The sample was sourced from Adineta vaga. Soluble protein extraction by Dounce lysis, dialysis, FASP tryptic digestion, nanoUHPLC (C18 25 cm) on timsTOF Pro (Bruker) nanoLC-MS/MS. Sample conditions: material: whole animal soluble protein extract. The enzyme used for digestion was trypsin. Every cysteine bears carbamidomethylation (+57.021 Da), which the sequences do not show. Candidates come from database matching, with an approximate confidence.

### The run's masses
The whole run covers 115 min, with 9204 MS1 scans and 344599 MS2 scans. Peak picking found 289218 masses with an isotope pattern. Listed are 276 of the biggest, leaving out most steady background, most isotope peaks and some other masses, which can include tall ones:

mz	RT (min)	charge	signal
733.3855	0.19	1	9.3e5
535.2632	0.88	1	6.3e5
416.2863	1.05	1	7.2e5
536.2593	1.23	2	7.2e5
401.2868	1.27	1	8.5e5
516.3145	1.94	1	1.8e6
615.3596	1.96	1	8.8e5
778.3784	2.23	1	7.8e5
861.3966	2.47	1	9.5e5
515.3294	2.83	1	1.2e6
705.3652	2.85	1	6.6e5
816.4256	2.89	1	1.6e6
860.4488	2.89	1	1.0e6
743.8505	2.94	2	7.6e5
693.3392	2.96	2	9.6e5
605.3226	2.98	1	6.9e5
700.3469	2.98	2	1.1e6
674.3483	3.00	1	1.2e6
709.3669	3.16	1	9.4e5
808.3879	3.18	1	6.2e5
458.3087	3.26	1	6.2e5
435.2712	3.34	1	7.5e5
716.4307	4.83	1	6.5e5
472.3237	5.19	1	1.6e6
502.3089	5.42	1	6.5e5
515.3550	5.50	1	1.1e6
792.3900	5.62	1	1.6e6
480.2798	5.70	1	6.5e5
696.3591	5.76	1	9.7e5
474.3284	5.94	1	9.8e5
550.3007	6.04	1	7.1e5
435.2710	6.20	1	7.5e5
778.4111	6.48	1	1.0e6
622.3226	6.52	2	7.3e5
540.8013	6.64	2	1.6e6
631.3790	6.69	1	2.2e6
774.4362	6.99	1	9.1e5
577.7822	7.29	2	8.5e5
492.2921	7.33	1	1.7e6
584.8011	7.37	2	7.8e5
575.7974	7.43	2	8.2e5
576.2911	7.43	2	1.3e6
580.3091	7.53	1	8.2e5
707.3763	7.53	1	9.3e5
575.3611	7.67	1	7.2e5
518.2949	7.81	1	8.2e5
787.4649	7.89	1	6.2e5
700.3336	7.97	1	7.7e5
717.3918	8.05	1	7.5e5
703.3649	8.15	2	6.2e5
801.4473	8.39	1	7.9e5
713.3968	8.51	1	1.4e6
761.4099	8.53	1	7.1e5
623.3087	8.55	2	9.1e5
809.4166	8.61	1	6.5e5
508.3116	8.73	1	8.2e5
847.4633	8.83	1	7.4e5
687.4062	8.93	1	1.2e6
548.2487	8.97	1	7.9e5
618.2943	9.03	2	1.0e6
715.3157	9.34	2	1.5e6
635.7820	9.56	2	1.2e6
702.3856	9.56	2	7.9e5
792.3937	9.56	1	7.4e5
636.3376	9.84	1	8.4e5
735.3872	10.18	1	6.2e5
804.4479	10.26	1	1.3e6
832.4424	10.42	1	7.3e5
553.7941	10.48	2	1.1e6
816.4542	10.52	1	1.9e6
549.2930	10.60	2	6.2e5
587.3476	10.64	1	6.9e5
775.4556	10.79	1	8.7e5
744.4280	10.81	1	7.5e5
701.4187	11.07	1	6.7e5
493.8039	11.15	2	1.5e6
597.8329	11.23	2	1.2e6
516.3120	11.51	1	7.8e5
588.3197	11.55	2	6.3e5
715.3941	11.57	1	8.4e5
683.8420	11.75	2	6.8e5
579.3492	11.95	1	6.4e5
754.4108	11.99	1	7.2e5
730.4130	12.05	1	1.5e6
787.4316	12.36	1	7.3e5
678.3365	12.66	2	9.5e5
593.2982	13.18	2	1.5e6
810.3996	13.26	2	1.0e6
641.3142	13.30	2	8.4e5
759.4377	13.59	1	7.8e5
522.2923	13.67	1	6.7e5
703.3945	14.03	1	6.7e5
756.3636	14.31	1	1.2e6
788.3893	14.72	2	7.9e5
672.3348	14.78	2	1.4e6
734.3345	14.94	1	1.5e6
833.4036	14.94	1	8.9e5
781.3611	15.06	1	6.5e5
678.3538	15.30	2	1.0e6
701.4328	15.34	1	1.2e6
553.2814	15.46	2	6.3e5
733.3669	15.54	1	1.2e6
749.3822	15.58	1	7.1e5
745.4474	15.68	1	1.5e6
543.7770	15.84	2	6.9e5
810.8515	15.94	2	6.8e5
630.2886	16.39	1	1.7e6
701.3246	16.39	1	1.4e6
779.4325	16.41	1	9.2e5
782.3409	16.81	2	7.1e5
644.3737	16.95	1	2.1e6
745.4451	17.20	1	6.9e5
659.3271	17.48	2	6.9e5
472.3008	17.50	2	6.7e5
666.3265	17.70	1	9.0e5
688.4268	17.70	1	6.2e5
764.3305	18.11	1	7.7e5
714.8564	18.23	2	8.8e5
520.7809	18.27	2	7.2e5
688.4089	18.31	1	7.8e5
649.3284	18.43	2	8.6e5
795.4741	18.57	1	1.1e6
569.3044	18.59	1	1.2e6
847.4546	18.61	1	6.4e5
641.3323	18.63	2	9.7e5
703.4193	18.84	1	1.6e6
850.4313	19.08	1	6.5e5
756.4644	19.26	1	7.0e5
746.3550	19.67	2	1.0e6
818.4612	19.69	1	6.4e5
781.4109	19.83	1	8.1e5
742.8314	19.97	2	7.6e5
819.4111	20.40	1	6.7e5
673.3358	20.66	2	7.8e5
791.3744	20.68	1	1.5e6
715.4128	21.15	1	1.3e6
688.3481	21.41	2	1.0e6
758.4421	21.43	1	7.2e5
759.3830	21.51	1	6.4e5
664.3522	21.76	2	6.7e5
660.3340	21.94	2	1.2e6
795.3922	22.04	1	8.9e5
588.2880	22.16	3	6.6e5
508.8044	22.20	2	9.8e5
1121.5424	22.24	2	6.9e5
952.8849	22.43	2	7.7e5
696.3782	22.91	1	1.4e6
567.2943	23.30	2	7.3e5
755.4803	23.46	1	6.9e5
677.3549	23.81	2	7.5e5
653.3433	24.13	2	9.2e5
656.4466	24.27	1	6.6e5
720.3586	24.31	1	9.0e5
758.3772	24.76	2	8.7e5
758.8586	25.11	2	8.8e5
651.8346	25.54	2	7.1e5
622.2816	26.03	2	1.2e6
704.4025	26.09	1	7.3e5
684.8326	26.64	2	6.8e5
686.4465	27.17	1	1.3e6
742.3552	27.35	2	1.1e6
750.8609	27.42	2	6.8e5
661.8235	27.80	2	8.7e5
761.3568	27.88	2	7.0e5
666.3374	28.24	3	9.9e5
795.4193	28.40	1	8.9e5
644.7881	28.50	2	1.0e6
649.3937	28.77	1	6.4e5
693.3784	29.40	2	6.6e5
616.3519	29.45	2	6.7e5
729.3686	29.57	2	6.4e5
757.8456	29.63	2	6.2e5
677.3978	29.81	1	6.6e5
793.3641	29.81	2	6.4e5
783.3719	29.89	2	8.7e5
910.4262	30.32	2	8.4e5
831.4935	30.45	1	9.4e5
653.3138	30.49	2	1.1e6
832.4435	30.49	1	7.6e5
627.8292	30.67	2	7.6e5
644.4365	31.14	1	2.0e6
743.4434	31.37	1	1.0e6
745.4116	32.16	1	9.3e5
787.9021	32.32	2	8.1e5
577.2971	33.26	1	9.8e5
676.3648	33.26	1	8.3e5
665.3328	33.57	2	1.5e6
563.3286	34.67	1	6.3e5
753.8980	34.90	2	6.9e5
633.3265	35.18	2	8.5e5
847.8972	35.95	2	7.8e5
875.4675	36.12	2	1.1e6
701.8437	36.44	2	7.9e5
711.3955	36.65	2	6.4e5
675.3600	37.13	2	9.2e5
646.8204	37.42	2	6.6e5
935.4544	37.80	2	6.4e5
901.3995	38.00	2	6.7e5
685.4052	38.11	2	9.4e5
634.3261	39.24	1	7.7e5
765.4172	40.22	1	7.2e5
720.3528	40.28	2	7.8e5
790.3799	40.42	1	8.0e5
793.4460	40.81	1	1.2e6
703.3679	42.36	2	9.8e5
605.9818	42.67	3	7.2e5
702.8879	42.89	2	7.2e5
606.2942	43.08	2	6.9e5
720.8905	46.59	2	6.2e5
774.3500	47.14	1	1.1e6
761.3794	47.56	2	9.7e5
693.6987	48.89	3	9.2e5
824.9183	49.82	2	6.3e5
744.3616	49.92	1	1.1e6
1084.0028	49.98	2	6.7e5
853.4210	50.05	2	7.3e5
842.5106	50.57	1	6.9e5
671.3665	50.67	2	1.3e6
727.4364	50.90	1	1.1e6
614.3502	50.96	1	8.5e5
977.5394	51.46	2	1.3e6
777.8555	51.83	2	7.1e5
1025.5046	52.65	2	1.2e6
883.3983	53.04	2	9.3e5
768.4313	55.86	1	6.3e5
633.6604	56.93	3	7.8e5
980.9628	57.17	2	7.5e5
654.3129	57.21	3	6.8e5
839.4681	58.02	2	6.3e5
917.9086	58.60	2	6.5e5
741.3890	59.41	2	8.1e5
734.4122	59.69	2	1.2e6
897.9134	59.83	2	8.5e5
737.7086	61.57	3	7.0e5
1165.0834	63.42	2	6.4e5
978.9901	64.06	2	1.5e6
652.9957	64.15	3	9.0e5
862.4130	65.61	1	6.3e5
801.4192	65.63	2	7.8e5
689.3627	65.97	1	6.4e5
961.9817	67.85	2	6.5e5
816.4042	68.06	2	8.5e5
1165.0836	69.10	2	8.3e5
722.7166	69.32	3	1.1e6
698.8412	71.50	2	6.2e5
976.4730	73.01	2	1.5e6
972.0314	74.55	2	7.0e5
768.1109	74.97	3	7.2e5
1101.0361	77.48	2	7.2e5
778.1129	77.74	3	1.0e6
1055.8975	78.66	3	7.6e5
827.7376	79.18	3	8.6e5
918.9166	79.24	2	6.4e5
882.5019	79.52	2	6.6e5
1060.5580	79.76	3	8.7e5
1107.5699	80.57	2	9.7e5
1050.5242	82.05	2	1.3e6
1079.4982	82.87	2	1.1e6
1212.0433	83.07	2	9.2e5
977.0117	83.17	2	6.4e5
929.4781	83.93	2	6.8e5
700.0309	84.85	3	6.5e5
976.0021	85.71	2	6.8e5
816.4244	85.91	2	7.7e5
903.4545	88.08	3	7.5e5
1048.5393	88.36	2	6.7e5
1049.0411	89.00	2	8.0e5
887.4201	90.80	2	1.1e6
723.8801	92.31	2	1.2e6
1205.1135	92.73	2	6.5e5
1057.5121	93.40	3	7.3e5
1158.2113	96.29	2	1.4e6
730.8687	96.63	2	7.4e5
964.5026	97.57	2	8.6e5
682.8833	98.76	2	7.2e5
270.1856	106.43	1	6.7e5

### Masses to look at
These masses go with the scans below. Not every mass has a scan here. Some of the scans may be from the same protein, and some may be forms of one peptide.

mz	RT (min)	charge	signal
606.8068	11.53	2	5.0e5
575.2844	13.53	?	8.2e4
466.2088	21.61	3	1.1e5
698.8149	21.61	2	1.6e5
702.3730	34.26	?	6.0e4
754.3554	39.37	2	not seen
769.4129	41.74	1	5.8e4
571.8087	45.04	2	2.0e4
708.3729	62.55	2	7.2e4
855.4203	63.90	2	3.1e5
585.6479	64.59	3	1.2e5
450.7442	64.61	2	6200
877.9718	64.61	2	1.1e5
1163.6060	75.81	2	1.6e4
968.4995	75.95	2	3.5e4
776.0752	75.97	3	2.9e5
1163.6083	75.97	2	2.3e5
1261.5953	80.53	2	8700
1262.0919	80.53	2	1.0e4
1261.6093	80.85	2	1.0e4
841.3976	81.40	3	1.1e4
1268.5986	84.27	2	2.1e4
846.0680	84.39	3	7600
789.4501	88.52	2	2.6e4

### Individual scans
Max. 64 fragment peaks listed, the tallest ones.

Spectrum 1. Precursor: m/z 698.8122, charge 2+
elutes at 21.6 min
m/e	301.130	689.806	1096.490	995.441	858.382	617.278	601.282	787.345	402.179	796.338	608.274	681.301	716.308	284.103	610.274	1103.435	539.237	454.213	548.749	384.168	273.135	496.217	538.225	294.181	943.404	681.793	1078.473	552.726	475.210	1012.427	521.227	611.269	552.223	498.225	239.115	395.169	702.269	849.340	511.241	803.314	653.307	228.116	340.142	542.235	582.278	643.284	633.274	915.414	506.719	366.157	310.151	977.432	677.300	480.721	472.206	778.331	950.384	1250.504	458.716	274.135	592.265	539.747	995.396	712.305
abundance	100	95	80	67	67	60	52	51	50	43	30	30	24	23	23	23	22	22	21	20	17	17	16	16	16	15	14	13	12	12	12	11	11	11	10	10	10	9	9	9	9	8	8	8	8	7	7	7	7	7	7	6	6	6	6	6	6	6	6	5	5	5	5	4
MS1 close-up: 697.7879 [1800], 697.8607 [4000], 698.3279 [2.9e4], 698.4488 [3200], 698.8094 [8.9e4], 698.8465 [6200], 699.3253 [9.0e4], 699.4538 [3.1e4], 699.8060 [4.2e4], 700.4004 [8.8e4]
Ion assignments: y2 +FK = 294.181 | y3 +C = 454.213 | y4 +F = 601.282 | y5 +D = 716.308 | y6 +A = 787.345 | y7 +A = 858.382 | y8 +H = 995.441 | y8++ = 498.225 | y9 +T = 1096.490 | y9++ = 548.749 | y10++ +H = 617.278 | b2 +YH = 301.130 | b3 +T = 402.179 | b4 +H = 539.237 | b5 +A = 610.274 | b7 +AD = 796.338 | b8 +F = 943.404 | b8++ = 472.206 | b9 +C = 1103.435 | b9++ = 552.223 | b10 +F = 1250.504 | y8-H2O = 977.432 | y9-H2O = 1078.473 | y9-H2O++ = 539.747 | y10-H2O++ = 608.274 | b3-H2O = 384.168 | b4-H2O = 521.227 | b5-H2O = 592.265 | b7-H2O = 778.331 | a2 = 273.135 | a4 = 511.241 | a5 = 582.278 | a8 = 915.414 | parent-H2O++ = 689.806 | HT internal = 239.115 | THA internal = 310.151 | HAAD internal = 395.169 | b9++ M+1 = 552.726
Match: YHTHAADFCFK
ID confidence: 99%
Protein: Sorbitol dehydrogenase (BJG266_LOCUS5958, A0A813SS01, Adineta steineri)

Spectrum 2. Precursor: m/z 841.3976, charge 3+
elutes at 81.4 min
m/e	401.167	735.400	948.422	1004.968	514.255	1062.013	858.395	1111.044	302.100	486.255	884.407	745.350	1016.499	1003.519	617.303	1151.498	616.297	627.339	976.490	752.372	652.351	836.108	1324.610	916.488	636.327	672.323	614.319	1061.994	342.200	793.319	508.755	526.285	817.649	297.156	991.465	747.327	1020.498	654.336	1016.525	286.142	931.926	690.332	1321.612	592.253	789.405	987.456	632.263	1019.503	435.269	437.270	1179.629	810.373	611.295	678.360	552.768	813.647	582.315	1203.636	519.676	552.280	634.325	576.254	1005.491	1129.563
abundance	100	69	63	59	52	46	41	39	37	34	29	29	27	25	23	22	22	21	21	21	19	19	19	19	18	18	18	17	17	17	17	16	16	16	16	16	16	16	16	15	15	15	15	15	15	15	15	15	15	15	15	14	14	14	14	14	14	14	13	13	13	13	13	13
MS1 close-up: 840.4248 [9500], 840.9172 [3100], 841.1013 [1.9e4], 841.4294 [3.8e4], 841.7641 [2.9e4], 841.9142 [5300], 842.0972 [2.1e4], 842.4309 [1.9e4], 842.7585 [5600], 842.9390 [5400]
Ion assignments: y8 = 991.465 | y9 +C = 1151.498 | y9++ = 576.254 | y11 +GI = 1321.612 | y16++ = 948.422 | y17++ +I = 1004.968 | y19++ +VL = 1111.044 | b3 +DGE = 302.100 | b4 +V = 401.167 | b5 +L = 514.255 | b6 +I = 627.339 | y4-NH3 = 616.297 | y13-H2O++ = 745.350 | a5 = 486.255 | GEV internal = 286.142
Match: DGEVLIEMQSVGICGSDVHYWK
ID confidence: 60%
Lower-ranked matches: DGEVLLEMQSVGICGSDVHYWK (prob. 30%)
These differ only by I and L, which have the same mass.
Protein: Sorbitol dehydrogenase (BJG266_LOCUS5958, A0A813SS01, Adineta steineri)

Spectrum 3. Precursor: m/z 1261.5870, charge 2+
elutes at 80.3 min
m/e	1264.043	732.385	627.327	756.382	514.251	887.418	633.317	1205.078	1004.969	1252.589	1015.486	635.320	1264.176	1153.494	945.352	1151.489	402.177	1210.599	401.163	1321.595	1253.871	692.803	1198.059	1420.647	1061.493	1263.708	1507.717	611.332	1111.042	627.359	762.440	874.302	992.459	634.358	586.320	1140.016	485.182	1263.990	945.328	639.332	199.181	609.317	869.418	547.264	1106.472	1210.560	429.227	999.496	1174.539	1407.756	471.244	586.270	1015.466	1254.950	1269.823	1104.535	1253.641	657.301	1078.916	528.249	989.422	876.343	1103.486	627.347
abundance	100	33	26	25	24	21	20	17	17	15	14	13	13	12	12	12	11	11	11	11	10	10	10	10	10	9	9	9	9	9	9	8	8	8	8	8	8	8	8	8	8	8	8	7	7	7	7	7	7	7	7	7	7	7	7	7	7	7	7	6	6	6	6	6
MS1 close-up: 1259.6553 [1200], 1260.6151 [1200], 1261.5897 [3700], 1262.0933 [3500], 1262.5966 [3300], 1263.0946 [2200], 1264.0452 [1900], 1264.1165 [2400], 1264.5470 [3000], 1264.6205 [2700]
Ion assignments: y4 = 633.317 | y5 +V = 732.385 | y9 = 1151.489 | y11 +GI = 1321.595 | y12 +V = 1420.647 | y13 +S = 1507.717 | y17++ = 1004.969 | y18++ +L = 1061.493 | y19++ +V = 1111.042 | b4 = 401.163 | b5 +L = 514.251 | b6 +I = 627.327 | b7 +E = 756.382 | b8 +M = 887.418 | b9 +Q = 1015.486 | b6-H2O = 609.317 | b8-H2O = 869.418 | parent-H2O++ = 1252.589
Match: DGEVLIEMQSVGICGSDVHYWK
ID confidence: 65%
Lower-ranked matches: DGEVLLEMQSVGICGSDVHYWK (prob. 35%)
These differ only by I and L, which have the same mass.
Protein: Sorbitol dehydrogenase (BJG266_LOCUS5958, A0A813SS01, Adineta steineri)

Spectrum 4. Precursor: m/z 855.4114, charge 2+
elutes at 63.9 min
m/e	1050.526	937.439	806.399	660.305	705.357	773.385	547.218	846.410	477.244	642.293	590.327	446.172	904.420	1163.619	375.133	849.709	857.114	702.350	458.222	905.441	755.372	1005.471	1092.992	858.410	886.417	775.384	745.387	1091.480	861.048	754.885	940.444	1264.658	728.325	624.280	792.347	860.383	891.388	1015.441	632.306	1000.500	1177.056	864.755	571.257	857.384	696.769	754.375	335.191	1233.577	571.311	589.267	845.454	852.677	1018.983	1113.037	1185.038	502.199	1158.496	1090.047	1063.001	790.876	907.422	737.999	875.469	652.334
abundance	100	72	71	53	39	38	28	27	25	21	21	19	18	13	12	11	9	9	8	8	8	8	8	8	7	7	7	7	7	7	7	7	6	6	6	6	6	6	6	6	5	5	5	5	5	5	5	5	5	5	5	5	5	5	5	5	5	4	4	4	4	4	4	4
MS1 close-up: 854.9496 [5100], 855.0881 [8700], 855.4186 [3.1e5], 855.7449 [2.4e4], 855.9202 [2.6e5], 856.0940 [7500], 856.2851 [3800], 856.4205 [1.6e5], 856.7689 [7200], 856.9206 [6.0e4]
Ion assignments: y4 = 477.244 | y5 +I = 590.327 | y6 +D = 705.357 | y7 +T = 806.399 | y8 +M = 937.439 | y9 +I = 1050.526 | y10 +I = 1163.619 | y11 +T = 1264.658 | y14++ +GAD = 754.375 | b5 = 446.172 | b6 +T = 547.218 | b7 +I = 660.305 | b8 +I = 773.385 | b9 +M = 904.420 | b10 +T = 1005.471 | b12 +DI = 1233.577 | b7-H2O = 642.293 | b8-H2O = 755.372 | b9-H2O = 886.417 | a7 = 632.306 | a8 = 745.387 | parent-H2O++ = 846.410 | MGAD internal = 375.133
Match: AMGADTIIMTDISQSR
ID confidence: 99%
Protein: a variant or close relative of Sorbitol dehydrogenase (BJG266_LOCUS5958, A0A813SS01, Adineta steineri)

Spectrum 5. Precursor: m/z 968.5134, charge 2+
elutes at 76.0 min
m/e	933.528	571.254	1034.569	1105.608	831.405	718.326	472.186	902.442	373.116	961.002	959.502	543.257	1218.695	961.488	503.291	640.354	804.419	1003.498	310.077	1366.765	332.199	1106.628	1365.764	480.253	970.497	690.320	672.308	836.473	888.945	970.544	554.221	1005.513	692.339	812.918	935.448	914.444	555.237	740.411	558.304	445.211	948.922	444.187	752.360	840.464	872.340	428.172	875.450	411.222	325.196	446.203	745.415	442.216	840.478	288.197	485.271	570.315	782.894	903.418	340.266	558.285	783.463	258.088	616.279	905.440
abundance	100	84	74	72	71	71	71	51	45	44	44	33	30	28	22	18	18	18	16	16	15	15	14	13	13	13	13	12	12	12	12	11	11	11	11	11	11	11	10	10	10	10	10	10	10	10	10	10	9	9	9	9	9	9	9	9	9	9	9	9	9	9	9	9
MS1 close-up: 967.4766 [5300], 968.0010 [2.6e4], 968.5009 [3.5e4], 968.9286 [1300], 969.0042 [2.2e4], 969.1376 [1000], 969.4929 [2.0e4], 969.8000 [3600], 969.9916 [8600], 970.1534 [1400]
Ion assignments: y5 = 503.291 | y6 +H = 640.354 | y8 +PV = 836.473 | y9 +P = 933.528 | y10 +T = 1034.569 | y11 +A = 1105.608 | y12 +L = 1218.695 | y13 +F = 1365.764 | b2 +CP = 258.088 | b3 +D = 373.116 | b4 +V = 472.186 | b5 +V = 571.254 | b6 +F = 718.326 | b7 +L = 831.405 | b8 +A = 902.442 | b9 +T = 1003.498 | a5 = 543.257 | parent-H2O++ = 959.502 | FLA internal = 332.199 | PDVV internal = 411.222 | y13 M+1 = 1366.765
Match: CPDVVFLATPPVHGSIAR
ID confidence: 99%
Protein: Sorbitol dehydrogenase (BJG266_LOCUS5958, A0A813SS01, Adineta steineri)

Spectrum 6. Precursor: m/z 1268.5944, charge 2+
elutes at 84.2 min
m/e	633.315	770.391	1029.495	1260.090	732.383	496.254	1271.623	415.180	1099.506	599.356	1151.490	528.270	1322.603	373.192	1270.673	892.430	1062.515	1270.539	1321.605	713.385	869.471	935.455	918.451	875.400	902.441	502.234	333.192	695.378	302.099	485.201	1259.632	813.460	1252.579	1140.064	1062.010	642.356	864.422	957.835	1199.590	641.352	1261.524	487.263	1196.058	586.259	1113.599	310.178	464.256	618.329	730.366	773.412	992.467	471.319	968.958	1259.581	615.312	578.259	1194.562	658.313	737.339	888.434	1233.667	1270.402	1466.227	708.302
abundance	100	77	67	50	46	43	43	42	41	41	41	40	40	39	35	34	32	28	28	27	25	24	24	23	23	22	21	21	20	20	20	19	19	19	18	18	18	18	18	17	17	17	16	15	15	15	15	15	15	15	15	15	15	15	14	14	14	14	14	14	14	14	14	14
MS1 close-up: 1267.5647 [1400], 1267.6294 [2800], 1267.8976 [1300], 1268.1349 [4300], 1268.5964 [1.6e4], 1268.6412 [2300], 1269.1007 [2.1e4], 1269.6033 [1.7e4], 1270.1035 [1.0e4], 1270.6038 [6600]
Ion assignments: nothing assigned
Match: unidentified

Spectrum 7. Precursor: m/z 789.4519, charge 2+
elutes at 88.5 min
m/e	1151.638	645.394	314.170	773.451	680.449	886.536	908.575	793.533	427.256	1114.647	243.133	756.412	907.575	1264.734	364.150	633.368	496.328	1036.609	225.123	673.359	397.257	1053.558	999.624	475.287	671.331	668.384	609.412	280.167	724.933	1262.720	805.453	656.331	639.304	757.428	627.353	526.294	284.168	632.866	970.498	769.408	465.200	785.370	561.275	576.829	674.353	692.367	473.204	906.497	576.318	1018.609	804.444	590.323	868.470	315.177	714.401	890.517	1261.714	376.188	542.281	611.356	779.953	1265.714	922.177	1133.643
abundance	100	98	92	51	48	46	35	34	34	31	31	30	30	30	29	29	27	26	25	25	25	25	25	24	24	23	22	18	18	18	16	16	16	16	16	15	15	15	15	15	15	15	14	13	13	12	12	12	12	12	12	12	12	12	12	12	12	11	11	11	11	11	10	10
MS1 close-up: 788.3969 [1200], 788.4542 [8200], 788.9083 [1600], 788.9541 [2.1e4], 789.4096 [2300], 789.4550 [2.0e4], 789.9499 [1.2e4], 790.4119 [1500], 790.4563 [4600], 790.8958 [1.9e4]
Ion assignments: y2 +HK = 284.168 | y3 +L = 397.257 | y4 +V = 496.328 | y5 +L = 609.412 | y6 +A = 680.449 | y7 +I = 793.533 | y8 +N = 907.575 | y9 +E = 1036.609 | y10 +D = 1151.638 | y10++ = 576.318 | y11 +L = 1264.734 | y11++ = 632.866 | y12++ +A = 668.384 | y13++ +L = 724.933 | b2 +[+42.0106]-SL = 243.133 | b3 +A = 314.170 | b4 +L = 427.256 | b5 +D = 542.281 | b6 +E = 671.331 | b7 +N = 785.370 | y9-H2O = 1018.609 | y10-H2O = 1133.643 | b2-H2O = 225.123
Match: [+42.0106]-SLALDENIALVLHK
ID confidence: 99%
Protein: a variant or close relative of Sorbitol dehydrogenase (BJG266_LOCUS5958, A0A813SS01, Adineta steineri)
Likely interfering peptide: LTTFDLLQGLNTIK (2+), giving y4 = 475.287 | y6 = 645.394 | y7 = 773.451 | y8 = 886.536 | y9 = 999.624 | y10 = 1114.647 | y11 = 1261.714

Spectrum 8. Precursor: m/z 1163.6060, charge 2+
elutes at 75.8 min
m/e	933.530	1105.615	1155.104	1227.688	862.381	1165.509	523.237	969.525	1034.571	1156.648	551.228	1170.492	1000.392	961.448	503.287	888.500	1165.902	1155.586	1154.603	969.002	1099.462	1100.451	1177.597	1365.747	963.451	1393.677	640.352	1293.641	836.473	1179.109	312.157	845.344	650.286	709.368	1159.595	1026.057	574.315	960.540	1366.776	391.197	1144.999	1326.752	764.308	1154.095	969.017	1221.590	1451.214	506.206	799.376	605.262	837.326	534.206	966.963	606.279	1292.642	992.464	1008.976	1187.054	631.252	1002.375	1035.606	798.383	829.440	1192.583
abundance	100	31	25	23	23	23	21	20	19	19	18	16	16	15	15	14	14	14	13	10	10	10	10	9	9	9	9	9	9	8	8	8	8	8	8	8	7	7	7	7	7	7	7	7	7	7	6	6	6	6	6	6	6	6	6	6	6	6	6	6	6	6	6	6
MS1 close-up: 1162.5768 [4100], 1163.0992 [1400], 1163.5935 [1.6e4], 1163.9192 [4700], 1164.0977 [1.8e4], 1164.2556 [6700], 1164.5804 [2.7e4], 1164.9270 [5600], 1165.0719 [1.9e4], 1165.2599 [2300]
Relative to scan 5, the neutral mass is about 390.19 Da heavier. Recurring here: that scan's y5, y6, y8, y9, y10, y11 and y13. Shifted by that mass: scan 5's b4 to 862.381 (b7 here), b5 to 961.448 (b8 here), b7 to 1221.590 (b10 here), b8 to 1292.642 (b11 here), b9 to 1393.677 (b12 here).
Ion assignments: y5 = 503.287 | y6 +H = 640.352 | y8 +PV = 836.473 | y9 +P = 933.530 | y10 +T = 1034.571 | y11 +A = 1105.615 | y13 +FL = 1365.747 | y17++ = 888.500 | b3 +YNL = 391.197 | b4 +C = 551.228 | b7 +PDV = 862.381 | b8 +V = 961.448 | b10 +FL = 1221.590 | b11 +A = 1292.642 | b12 +T = 1393.677 | b4-NH3 = 534.206 | b5-NH3 = 631.252 | b7-NH3 = 845.344 | parent-H2O++ = 1154.603 | parent-NH3++ = 1155.104 | PDV internal = 312.157 | b11 M+1 = 1293.641
Match: YNLCPDVVFLATPPVHGSIAR
ID confidence: 99%
Protein: Sorbitol dehydrogenase (BJG266_LOCUS5958, A0A813SS01, Adineta steineri)

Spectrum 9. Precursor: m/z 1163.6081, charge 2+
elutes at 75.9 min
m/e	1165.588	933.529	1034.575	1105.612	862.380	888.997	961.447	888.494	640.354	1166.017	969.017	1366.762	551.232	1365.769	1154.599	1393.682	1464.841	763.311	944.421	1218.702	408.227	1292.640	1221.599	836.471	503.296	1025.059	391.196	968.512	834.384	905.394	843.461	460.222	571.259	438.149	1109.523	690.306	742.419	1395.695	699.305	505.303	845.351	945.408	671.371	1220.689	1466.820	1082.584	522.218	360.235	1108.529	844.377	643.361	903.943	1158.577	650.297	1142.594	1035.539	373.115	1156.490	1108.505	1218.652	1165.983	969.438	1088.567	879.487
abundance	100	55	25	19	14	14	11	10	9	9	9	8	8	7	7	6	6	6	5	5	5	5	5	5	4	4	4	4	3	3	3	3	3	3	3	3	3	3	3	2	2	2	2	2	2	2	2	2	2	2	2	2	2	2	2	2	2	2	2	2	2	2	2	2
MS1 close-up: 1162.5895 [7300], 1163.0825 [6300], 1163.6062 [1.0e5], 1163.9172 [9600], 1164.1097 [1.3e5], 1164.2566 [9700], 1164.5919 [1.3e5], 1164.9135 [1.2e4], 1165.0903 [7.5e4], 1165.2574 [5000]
The same precursor as scan 8 and at about the same time. Shared peaks include scan 8's y5, y6, y8, y9, y10, y11, y13 and y17++.
Ion assignments: y5 = 503.296 | y6 +H = 640.354 | y8 +PV = 836.471 | y9 +P = 933.529 | y10 +T = 1034.575 | y11 +A = 1105.612 | y12 +L = 1218.702 | y13 +F = 1365.769 | y14 +V = 1464.841 | y17++ +PDV = 888.494 | y18++ +C = 968.512 | y19++ +L = 1025.059 | b3 +YNL = 391.196 | b4 +C = 551.232 | b6 +PD = 763.311 | b7 +V = 862.380 | b8 +V = 961.447 | b9 +F = 1108.505 | b10 +L = 1221.599 | b11 +A = 1292.640 | b12 +T = 1393.682 | y17-H2O++ = 879.487 | b7-H2O = 844.377 | b7-NH3 = 845.351 | b8-NH3 = 944.421 | b16-NH3++ = 903.943 | a7 = 834.384 | parent-H2O++ = 1154.599 | y17++ M+1 = 888.997 | y13 M+1 = 1366.762
Match: YNLCPDVVFLATPPVHGSIAR
ID confidence: 99%
Protein: Sorbitol dehydrogenase (BJG266_LOCUS5958, A0A813SS01, Adineta steineri)

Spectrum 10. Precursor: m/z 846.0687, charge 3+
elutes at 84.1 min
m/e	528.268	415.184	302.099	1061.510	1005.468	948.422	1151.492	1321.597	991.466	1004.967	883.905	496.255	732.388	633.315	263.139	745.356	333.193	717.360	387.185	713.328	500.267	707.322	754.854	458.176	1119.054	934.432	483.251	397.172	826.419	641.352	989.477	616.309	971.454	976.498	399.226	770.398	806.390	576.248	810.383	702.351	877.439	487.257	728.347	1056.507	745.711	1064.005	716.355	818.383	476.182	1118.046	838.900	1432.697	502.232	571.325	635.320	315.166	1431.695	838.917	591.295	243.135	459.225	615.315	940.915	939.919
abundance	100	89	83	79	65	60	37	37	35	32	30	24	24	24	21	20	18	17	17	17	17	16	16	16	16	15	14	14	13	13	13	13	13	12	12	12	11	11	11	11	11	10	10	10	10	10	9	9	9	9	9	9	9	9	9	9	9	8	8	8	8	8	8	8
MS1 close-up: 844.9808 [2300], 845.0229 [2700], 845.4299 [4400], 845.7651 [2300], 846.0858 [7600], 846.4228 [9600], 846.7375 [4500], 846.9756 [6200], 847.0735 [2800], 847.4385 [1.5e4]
Ion assignments: nothing assigned
Match: none found

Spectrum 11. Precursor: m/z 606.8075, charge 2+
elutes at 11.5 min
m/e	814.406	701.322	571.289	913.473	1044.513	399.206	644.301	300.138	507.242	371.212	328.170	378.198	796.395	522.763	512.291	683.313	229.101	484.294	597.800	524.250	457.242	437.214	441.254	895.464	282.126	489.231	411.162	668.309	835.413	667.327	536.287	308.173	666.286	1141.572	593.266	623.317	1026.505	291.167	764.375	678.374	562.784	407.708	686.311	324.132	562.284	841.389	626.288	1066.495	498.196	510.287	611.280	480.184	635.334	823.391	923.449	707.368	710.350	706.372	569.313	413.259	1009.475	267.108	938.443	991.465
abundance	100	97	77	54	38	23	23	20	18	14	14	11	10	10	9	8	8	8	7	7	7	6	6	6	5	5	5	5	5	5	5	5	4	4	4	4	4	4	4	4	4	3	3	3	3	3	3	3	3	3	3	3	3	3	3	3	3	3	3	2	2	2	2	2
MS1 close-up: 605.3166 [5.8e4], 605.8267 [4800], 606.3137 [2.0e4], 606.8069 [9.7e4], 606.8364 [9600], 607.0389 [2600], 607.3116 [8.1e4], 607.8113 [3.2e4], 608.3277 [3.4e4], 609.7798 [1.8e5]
Ion assignments: y3 +SGK = 291.167 | y4 +S = 378.198 | y5 +E = 507.242 | y6 +H = 644.301 | y7 +G = 701.322 | y8 +L = 814.406 | y8++ = 407.708 | y9 +V = 913.473 | y9++ = 457.242 | y10 +M = 1044.513 | y10++ = 522.763 | y11 +P = 1141.572 | y11++ = 571.289 | b3 +APM = 300.138 | b4 +V = 399.206 | b5 +L = 512.291 | b6 +G = 569.313 | b7 +H = 706.372 | b8 +E = 835.413 | b10 +SS = 1009.475 | b11 +G = 1066.495 | y5-H2O = 489.231 | y6-H2O = 626.288 | y7-H2O = 683.313 | y8-H2O = 796.395 | y9-H2O = 895.464 | y10-H2O = 1026.505 | y11-H2O++ = 562.284 | b3-H2O = 282.126 | b10-H2O = 991.465 | a4 = 371.212 | a5 = 484.294 | a7 = 678.374 | parent-H2O++ = 597.800 | PM internal = 229.101 | HE internal = 267.108 | LGH internal = 308.173 | GHE internal = 324.132 | PMV internal = 328.170 | GHES internal = 411.162 | LGHE internal = 437.214 | PMVL internal = 441.254 | PMVLGH internal = 635.334 | y11-H2O++ M+1 = 562.784
Match: APMVLGHESSGK
ID confidence: 99%
Protein: Sorbitol dehydrogenase (BJG266_LOCUS5958, A0A813SS01, Adineta steineri)

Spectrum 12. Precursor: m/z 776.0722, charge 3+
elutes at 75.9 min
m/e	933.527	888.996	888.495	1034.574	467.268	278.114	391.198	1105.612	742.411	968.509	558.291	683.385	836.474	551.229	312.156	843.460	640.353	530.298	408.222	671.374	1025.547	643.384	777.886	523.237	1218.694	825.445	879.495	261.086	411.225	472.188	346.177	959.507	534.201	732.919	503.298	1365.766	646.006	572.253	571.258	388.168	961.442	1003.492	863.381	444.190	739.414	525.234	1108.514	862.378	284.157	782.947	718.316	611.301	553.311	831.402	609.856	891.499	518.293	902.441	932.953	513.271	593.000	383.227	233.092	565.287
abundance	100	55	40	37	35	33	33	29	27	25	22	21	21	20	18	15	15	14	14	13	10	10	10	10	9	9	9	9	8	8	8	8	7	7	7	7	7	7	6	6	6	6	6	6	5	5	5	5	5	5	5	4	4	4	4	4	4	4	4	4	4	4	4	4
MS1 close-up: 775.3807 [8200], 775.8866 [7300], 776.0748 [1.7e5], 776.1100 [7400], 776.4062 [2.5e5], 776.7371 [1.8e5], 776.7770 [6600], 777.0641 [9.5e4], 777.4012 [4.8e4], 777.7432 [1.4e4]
Same neutral mass as scan 8, in a different charge state and at about the same time. Shared peaks include scan 8's y5, y6, y8, y9, y10, y11, y13 and y17++.
Ion assignments: y5 = 503.298 | y6 +H = 640.353 | y7 +V = 739.414 | y8 +P = 836.474 | y9 +P = 933.527 | y9++ = 467.268 | y10 +T = 1034.574 | y11 +A = 1105.612 | y11++ = 553.311 | y12 +L = 1218.694 | y12++ = 609.856 | y13 +F = 1365.766 | y13++ = 683.385 | y14++ +V = 732.919 | y17++ +PDV = 888.495 | y18++ +C = 968.509 | y18+++ = 646.006 | b2 +YN = 278.114 | b3 +L = 391.198 | b4 +C = 551.229 | b7 +PDV = 862.378 | b8 +V = 961.442 | b9 +F = 1108.514 | y17-H2O++ = 879.495 | y18-H2O++ = 959.507 | b2-NH3 = 261.086 | b4-NH3 = 534.201 | a4 = 523.237 | PDV internal = 312.156 | LATP internal = 383.227 | NLC internal = 388.168 | PDVV internal = 411.225 | CPDV internal = 472.188 | PDVVF internal = 558.291 | PDVVFL internal = 671.374 | b7 M+1 = 863.381 | y17++ M+1 = 888.996
Match: YNLCPDVVFLATPPVHGSIAR
ID confidence: 99%
Protein: Sorbitol dehydrogenase (BJG266_LOCUS5958, A0A813SS01, Adineta steineri)

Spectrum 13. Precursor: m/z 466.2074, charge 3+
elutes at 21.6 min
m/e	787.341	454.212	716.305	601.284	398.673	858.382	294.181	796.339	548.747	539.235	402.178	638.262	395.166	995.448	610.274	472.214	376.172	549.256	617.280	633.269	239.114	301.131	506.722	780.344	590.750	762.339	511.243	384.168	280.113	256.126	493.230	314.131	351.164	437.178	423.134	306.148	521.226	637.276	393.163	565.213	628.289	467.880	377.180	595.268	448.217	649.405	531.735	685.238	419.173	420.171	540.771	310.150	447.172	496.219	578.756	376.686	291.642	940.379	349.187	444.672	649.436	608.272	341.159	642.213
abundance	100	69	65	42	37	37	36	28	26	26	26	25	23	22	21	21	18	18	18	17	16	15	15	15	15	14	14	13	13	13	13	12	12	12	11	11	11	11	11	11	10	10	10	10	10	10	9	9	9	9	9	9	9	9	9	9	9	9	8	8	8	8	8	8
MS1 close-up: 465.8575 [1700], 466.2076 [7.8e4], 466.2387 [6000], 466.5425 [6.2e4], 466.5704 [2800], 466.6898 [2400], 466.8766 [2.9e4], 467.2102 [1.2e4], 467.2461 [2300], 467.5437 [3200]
Same neutral mass as scan 1, in a different charge state and at about the same time. The peaks in common include that scan's y3, y4, y5, y6, y7, y8, y9++ and y10++.
Ion assignments: y2 +FK = 294.181 | y3 +C = 454.212 | y4 +F = 601.284 | y5 +D = 716.305 | y6 +A = 787.341 | y7 +A = 858.382 | y8 +H = 995.448 | y9++ +T = 548.747 | y10++ +H = 617.280 | b2 +YH = 301.131 | b3 +T = 402.178 | b4 +H = 539.235 | b5 +A = 610.274 | b6++ +A = 341.159 | b7 +D = 796.339 | b7++ = 398.673 | b8++ +F = 472.214 | y3-NH3 = 437.178 | y10-H2O++ = 608.272 | b3-H2O = 384.168 | b4-H2O = 521.226 | a4 = 511.243 | HT internal = 239.114 | THA internal = 310.150 | HTH internal = 376.172 | HAAD internal = 395.166 | DFC internal = 423.134
Match: YHTHAADFCFK
ID confidence: 99%
Protein: Sorbitol dehydrogenase (BJG266_LOCUS5958, A0A813SS01, Adineta steineri)

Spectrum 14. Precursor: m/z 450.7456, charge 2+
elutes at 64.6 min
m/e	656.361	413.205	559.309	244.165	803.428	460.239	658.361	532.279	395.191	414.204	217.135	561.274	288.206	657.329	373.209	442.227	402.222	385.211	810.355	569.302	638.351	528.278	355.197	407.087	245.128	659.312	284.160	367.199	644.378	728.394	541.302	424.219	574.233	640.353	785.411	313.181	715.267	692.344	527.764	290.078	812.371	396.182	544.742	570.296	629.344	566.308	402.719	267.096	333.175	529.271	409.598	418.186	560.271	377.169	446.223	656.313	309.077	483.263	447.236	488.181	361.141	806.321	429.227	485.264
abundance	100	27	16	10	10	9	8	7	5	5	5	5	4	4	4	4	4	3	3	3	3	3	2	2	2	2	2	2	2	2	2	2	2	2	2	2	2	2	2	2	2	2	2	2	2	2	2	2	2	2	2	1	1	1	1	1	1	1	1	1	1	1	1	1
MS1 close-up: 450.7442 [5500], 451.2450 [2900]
Ion assignments: y2 +PK = 244.165 | y3 +E = 373.209 | y4 +S = 460.239 | y5 +V = 559.309 | y6 +P = 656.361 | y7 +F = 803.428 | y7++ = 402.222 | b2 +PF = 245.128 | b5 +PVS = 528.278 | b6 +E = 657.329 | y3-H2O = 355.197 | y5-H2O = 541.302 | y6-H2O = 638.351 | y7-H2O = 785.411 | a2 = 217.135 | parent-NH3++ = 442.227 | PVS internal = 284.160 | PVSE internal = 413.205
Match: PFPVSEPK
ID confidence: 99%
Protein: Sorbitol dehydrogenase (BJG266_LOCUS5958, A0A813SS01, Adineta steineri)

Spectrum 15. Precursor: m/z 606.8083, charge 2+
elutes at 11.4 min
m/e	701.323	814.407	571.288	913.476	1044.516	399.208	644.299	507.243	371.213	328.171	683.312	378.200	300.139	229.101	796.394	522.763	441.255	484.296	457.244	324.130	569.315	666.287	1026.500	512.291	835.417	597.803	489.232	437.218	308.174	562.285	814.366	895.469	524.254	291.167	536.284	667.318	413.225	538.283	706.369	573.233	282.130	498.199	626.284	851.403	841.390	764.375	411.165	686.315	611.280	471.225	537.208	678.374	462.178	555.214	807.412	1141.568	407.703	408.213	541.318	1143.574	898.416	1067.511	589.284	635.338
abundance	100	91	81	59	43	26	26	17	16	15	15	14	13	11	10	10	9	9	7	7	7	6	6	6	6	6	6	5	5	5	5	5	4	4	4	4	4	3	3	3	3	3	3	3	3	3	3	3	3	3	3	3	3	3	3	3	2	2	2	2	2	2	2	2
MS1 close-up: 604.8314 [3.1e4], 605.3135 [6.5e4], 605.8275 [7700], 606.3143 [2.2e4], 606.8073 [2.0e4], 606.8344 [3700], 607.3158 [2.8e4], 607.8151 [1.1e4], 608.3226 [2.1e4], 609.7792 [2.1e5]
The same precursor as scan 11 and at about the same time. The peaks in common include that scan's y8, y8++, y9, y9++, y10, y10++, y11 and y11++.
Ion assignments: y3 +SGK = 291.167 | y4 +S = 378.200 | y5 +E = 507.243 | y6 +H = 644.299 | y7 +G = 701.323 | y8 +L = 814.407 | y8++ = 407.703 | y9 +V = 913.476 | y9++ = 457.244 | y10 +M = 1044.516 | y10++ = 522.763 | y11 +P = 1141.568 | y11++ = 571.288 | b3 +APM = 300.139 | b4 +V = 399.208 | b5 +L = 512.291 | b6 +G = 569.315 | b7 +H = 706.369 | b8 +E = 835.417 | y5-H2O = 489.232 | y6-H2O = 626.284 | y7-H2O = 683.312 | y8-H2O = 796.394 | y9-H2O = 895.469 | y10-H2O = 1026.500 | y11-H2O++ = 562.285 | b3-H2O = 282.130 | a4 = 371.213 | a5 = 484.296 | a6 = 541.318 | a7 = 678.374 | parent-H2O++ = 597.803 | PM internal = 229.101 | LGH internal = 308.174 | GHE internal = 324.130 | PMV internal = 328.171 | GHES internal = 411.165 | LGHE internal = 437.218 | PMVL internal = 441.255 | PMVLGH internal = 635.338
Match: APMVLGHESSGK
ID confidence: 99%
Protein: Sorbitol dehydrogenase (BJG266_LOCUS5958, A0A813SS01, Adineta steineri)

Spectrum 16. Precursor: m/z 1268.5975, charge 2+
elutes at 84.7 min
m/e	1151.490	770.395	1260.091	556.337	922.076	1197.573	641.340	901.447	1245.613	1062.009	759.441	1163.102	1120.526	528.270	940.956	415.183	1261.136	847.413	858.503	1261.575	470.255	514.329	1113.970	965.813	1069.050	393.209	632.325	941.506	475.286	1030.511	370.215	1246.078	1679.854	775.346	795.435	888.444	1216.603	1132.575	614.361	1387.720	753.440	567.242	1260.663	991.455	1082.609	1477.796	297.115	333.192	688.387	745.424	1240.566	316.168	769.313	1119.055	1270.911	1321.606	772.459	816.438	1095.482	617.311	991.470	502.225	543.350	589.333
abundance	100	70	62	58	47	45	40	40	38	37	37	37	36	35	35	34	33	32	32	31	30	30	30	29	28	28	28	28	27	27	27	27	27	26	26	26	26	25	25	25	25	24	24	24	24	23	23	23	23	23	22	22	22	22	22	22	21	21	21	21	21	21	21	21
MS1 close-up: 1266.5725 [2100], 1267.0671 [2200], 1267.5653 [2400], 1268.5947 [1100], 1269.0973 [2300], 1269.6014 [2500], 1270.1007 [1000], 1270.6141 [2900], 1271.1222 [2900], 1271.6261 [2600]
Ion assignments: nothing assigned
Match: none found

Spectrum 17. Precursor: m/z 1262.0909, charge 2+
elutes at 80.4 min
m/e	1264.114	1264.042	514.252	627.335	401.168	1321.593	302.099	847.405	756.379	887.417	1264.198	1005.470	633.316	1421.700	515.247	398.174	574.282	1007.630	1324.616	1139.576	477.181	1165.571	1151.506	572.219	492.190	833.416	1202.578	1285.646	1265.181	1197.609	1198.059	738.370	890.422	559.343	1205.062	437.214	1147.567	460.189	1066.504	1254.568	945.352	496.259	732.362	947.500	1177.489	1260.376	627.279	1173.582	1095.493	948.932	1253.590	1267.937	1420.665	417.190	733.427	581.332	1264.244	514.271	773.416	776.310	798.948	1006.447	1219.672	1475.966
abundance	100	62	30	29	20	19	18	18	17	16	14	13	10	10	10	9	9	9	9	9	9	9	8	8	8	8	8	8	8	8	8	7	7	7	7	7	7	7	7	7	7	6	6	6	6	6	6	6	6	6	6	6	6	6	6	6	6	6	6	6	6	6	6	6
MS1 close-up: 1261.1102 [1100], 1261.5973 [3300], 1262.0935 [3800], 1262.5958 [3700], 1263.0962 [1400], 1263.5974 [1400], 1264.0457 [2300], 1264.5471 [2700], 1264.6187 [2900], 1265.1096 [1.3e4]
Ion assignments: y3 +YWK = 496.259 | y4 +H = 633.316 | y6 +DV = 847.405 | y9 +CGS = 1151.506 | y11 +GI = 1321.593 | y12 +V = 1420.665 | b3 +DGE = 302.099 | b4 +V = 401.168 | b5 +L = 514.252 | b6 +L = 627.335 | b7 +E = 756.379 | b8 +M = 887.417 | b20++ = 1095.493 | b7-H2O = 738.370 | b19-NH3++ = 1005.470
Match: DGEVLLEMQSVGICGSDVHYWK as its M+1 isotope
ID confidence: 75%
Lower-ranked matches: DGEVLLEMQ[+0.9840]SVGICGSDVHYWK (prob. 5%); DGEVLIEMQ[+0.9840]SVGICGSDVHYWK (prob. 5%)
Protein: Sorbitol dehydrogenase (BJG266_LOCUS5958, A0A813SS01, Adineta steineri)

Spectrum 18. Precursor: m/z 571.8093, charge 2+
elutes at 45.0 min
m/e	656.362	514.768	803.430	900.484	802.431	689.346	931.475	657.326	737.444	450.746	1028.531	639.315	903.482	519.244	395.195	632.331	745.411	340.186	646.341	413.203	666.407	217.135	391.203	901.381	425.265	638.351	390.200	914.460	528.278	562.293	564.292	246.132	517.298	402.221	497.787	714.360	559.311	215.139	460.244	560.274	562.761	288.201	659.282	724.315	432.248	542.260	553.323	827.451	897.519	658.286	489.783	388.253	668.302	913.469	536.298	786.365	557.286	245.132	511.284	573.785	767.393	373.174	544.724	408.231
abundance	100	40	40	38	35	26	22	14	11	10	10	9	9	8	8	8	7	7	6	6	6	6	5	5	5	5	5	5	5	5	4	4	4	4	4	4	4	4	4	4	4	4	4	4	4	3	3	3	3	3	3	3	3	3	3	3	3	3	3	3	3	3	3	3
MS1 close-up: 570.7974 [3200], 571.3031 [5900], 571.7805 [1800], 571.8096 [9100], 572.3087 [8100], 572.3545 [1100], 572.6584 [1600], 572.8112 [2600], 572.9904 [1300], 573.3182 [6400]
Ion assignments: y3 +QDK = 390.200 | y4 +E = 519.244 | y5 +L = 632.331 | y6 +G = 689.346 | y7 +L = 802.431 | y8 +E = 931.475 | y9 +P = 1028.531 | y9++ = 514.768 | b3 +LPE = 340.186 | y3-NH3 = 373.174 | y8-H2O = 913.469 | y8-NH3 = 914.460 | y7 M+1 = 803.430
Match: LPELGLEQDK as its M+1 isotope
ID confidence: 90%
Protein: a variant or close relative of pyruvate carboxylase (EDS130_LOCUS30276, A0A815D923, Adineta ricciae)

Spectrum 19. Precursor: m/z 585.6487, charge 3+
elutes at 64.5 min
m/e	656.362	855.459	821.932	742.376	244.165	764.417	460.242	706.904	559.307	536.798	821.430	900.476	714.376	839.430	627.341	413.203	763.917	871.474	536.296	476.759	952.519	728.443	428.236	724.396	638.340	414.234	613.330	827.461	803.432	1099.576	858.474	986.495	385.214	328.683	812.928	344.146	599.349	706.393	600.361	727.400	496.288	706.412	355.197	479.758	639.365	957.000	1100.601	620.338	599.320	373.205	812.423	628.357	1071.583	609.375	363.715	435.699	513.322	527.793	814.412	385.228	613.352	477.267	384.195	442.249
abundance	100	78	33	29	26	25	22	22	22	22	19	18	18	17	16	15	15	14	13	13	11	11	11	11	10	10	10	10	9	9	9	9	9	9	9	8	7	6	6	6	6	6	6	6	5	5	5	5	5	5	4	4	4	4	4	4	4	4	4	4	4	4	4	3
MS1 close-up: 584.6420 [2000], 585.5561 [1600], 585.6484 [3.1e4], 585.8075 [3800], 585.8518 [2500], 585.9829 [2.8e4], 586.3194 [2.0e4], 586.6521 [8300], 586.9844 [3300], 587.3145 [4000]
Compared with scan 14, this peptide measures about 854.45 Da heavier. The two peak together, so the shorter may have broken off the longer in the ion source. Recurring here: scan 14's y2, y3, y4, y5, y6 and y7. Shifted by that mass: scan 14's b2 to 1099.576 (b9 here).
Ion assignments: y2 +PK = 244.165 | y3 +E = 373.205 | y4 +S = 460.242 | y5 +V = 559.307 | y6 +P = 656.362 | y6++ = 328.683 | y7 +F = 803.432 | y8 +P = 900.476 | y12++ = 706.393 | y13++ +D = 763.917 | y14++ +D = 821.430 | b3 +IDD = 344.146 | b5 +LR = 613.330 | b6++ +L = 363.715 | b7 +E = 855.459 | b7++ = 428.236 | b8 +P = 952.519 | b8++ = 476.759 | b9 +F = 1099.576 | y3-H2O = 355.197 | y6-H2O = 638.340 | y14-H2O++ = 812.423 | y14-NH3++ = 812.928 | a7 = 827.461 | a9 = 1071.583 | PVSE internal = 413.203 | RLEP internal = 496.288 | y13++ M+1 = 764.417 | y14++ M+1 = 821.932
Match: IDDLRLEPFPVSEPK
ID confidence: 99%
Protein: Sorbitol dehydrogenase (BJG266_LOCUS5958, A0A813SS01, Adineta steineri)

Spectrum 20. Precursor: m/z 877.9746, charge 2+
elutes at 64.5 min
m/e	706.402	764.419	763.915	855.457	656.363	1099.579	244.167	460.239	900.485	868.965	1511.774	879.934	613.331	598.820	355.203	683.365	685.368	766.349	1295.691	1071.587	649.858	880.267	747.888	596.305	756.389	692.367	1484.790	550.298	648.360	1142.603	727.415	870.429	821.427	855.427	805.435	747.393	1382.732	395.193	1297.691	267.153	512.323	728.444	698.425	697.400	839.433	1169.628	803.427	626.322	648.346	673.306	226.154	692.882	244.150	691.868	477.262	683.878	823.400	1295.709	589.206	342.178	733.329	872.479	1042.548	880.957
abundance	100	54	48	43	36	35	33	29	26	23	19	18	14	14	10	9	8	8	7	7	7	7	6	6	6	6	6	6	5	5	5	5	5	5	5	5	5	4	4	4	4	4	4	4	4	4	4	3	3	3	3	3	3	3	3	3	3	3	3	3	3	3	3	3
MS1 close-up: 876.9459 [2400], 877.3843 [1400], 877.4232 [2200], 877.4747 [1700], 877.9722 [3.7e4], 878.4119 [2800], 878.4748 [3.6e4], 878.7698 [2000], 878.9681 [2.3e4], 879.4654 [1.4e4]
The same neutral mass as scan 19, in a different charge state and at about the same time. Shared peaks include that scan's y2, y4, y6, y7, y8, y12++, y13++ and y14++.
Ion assignments: y2 +PK = 244.167 | y4 +SE = 460.239 | y6 +PV = 656.363 | y7 +F = 803.427 | y8 +P = 900.485 | y10 +LE = 1142.603 | y11++ +R = 649.858 | y12++ +L = 706.402 | y13++ +D = 763.915 | y14++ +D = 821.427 | b5 = 613.331 | b7 +LE = 855.457 | b9 +PF = 1099.579 | b9++ = 550.298 | b10++ +P = 598.820 | b11 +V = 1295.691 | b11++ = 648.360 | b12 +S = 1382.732 | b12++ = 691.868 | b13 +E = 1511.774 | b13++ = 756.389 | y2-H2O = 226.154 | y12-H2O++ = 697.400 | b5-NH3 = 596.305 | b12-NH3++ = 683.365 | b13-H2O++ = 747.393 | a9 = 1071.587 | parent-H2O++ = 868.965 | LRLE internal = 512.323 | b13-H2O++ M+1 = 747.888 | y13++ M+1 = 764.419
Match: IDDLRLEPFPVSEPK
ID confidence: 99%
Protein: Sorbitol dehydrogenase (BJG266_LOCUS5958, A0A813SS01, Adineta steineri)

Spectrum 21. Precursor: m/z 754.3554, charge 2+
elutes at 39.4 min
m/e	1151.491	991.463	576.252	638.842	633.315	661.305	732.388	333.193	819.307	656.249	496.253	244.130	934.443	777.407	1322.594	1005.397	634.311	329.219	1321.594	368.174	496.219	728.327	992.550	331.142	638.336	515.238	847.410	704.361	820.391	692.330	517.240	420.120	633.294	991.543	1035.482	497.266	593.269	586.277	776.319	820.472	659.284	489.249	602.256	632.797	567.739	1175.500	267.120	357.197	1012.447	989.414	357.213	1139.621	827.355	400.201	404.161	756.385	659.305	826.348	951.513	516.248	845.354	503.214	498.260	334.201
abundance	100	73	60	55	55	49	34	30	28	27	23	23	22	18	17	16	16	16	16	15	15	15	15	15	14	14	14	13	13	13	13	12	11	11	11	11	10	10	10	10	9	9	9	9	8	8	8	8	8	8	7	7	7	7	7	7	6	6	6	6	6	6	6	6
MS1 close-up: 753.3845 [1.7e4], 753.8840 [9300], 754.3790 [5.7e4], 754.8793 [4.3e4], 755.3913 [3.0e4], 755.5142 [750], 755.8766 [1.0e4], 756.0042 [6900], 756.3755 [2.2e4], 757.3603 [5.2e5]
Ion assignments: y2 +WK = 333.193 | y3 +Y = 496.253 | y4 +H = 633.315 | y5 +V = 732.388 | y6 +D = 847.410 | y7 +S = 934.443 | y8 +G = 991.463 | y9 +C = 1151.491 | y9++ = 576.252 | y10++ +I = 632.797 | y11 +G = 1321.594 | b3 +SVG = 244.130 | b4 +I = 357.213 | b5 +C = 517.240 | b7 +GS = 661.305 | b8 +D = 776.319 | b10 +VH = 1012.447 | b11 +Y = 1175.500 | y9-NH3++ = 567.739 | a4 = 329.219 | a5 = 489.249 | GIC internal = 331.142 | VHY internal = 400.201 | CGSD internal = 420.120 | VHYW internal = 586.277 | y10++ M+1 = 633.294 | y11 M+1 = 1322.594
Match: SVGICGSDVHYWK
ID confidence: 99%
Protein: Sorbitol dehydrogenase (BJG266_LOCUS5958, A0A813SS01, Adineta steineri)

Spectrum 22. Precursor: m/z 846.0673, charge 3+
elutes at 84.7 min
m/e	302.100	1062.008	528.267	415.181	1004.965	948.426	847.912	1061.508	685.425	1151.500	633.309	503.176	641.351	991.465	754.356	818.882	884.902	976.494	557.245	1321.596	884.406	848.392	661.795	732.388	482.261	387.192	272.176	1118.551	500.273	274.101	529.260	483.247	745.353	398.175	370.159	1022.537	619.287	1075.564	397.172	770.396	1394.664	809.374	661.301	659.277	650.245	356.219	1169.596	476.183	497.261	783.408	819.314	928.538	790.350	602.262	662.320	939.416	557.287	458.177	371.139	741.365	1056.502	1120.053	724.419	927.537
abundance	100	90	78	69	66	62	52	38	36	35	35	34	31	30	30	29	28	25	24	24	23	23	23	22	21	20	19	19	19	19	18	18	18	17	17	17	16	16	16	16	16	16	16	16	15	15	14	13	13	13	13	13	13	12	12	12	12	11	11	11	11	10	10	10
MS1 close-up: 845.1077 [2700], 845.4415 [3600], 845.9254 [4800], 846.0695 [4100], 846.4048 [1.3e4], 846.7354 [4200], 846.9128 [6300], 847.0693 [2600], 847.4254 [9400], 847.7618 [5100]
Ion assignments: nothing assigned
Match: none found

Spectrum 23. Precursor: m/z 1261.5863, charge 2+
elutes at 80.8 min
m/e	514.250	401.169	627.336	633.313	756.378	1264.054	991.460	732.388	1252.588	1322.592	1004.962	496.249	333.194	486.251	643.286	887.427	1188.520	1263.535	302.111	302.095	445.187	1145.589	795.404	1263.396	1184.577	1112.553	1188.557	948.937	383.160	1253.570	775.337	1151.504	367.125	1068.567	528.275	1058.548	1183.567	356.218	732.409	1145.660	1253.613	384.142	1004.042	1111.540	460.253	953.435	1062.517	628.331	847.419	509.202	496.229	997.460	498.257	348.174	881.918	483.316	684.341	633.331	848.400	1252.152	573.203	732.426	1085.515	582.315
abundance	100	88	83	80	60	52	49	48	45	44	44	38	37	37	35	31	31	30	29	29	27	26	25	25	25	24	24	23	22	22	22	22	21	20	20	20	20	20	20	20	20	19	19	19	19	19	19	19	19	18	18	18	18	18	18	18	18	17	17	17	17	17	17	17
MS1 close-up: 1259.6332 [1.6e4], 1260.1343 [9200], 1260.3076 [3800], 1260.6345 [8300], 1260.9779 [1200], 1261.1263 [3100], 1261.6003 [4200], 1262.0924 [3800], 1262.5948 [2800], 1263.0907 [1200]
Relative to scan 21, this peptide measures about 1014.46 Da heavier. Recurring here: that scan's y2, y3, y4, y5, y6, y8 and y9.
Ion assignments: y2 +WK = 333.194 | y3 +Y = 496.249 | y4 +H = 633.313 | y5 +V = 732.388 | y6 +D = 847.419 | y8 +GS = 991.460 | y9 +C = 1151.504 | y17++ = 1004.962 | b3 +DGE = 302.095 | b4 +V = 401.169 | b5 +L = 514.250 | b6 +I = 627.336 | b7 +E = 756.378 | b8 +M = 887.427 | b21++ = 1188.520 | b4-H2O = 383.160 | b9-H2O = 997.460 | b11-H2O = 1183.567 | parent-H2O++ = 1252.588 | LIE internal = 356.218 | b11-H2O M+1 = 1184.577
Match: DGEVLIEMQSVGICGSDVHYWK
ID confidence: 65%
Lower-ranked matches: DGEVLLEMQSVGICGSDVHYWK (prob. 35%)
These differ only by I and L, which have the same mass.
Protein: Sorbitol dehydrogenase (BJG266_LOCUS5958, A0A813SS01, Adineta steineri)

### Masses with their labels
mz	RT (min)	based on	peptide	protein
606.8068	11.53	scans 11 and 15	APMVLGHESSGK	Sorbitol dehydrogenase (A0A813SS01)
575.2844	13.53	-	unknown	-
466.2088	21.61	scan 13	YHTHAADFCFK	Sorbitol dehydrogenase (A0A813SS01)
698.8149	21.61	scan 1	YHTHAADFCFK	Sorbitol dehydrogenase (A0A813SS01)
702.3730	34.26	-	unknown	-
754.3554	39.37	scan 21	SVGICGSDVHYWK	Sorbitol dehydrogenase (A0A813SS01)
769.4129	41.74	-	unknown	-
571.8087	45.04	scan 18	LPELGLEQDK as its M+1 isotope	a variant or close relative of pyruvate carboxylase (A0A815D923)
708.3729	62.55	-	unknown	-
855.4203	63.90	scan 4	AMGADTIIMTDISQSR	a variant or close relative of Sorbitol dehydrogenase (A0A813SS01)
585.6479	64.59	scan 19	IDDLRLEPFPVSEPK	Sorbitol dehydrogenase (A0A813SS01)
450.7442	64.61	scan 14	PFPVSEPK	Sorbitol dehydrogenase (A0A813SS01)
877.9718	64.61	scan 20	IDDLRLEPFPVSEPK	Sorbitol dehydrogenase (A0A813SS01)
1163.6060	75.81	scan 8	YNLCPDVVFLATPPVHGSIAR	Sorbitol dehydrogenase (A0A813SS01)
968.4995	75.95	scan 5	CPDVVFLATPPVHGSIAR	Sorbitol dehydrogenase (A0A813SS01)
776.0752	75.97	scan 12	YNLCPDVVFLATPPVHGSIAR	Sorbitol dehydrogenase (A0A813SS01)
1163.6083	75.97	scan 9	YNLCPDVVFLATPPVHGSIAR	Sorbitol dehydrogenase (A0A813SS01)
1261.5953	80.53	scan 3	DGEVLIEMQSVGICGSDVHYWK (I or L uncertain)	Sorbitol dehydrogenase (A0A813SS01)
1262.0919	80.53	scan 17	DGEVLLEMQSVGICGSDVHYWK as its M+1 isotope (I or L uncertain)	Sorbitol dehydrogenase (A0A813SS01)
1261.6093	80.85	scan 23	DGEVLIEMQSVGICGSDVHYWK (I or L uncertain)	Sorbitol dehydrogenase (A0A813SS01)
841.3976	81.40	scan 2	DGEVLIEMQSVGICGSDVHYWK (I or L uncertain)	Sorbitol dehydrogenase (A0A813SS01)
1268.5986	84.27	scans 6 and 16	unknown	-
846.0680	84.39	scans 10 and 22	unknown	-
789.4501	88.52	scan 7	[+42.0106]-SLALDENIALVLHK	a variant or close relative of Sorbitol dehydrogenase (A0A813SS01)

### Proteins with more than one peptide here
- Scans 1, 2, 3, 4, 5, 7, 8, 9, 11, 12, 13, 14, 15, 17, 19, 20, 21 and 23: 11 peptides of Sorbitol dehydrogenase (BJG266_LOCUS5958, A0A813SS01, Adineta steineri) or of its close relatives.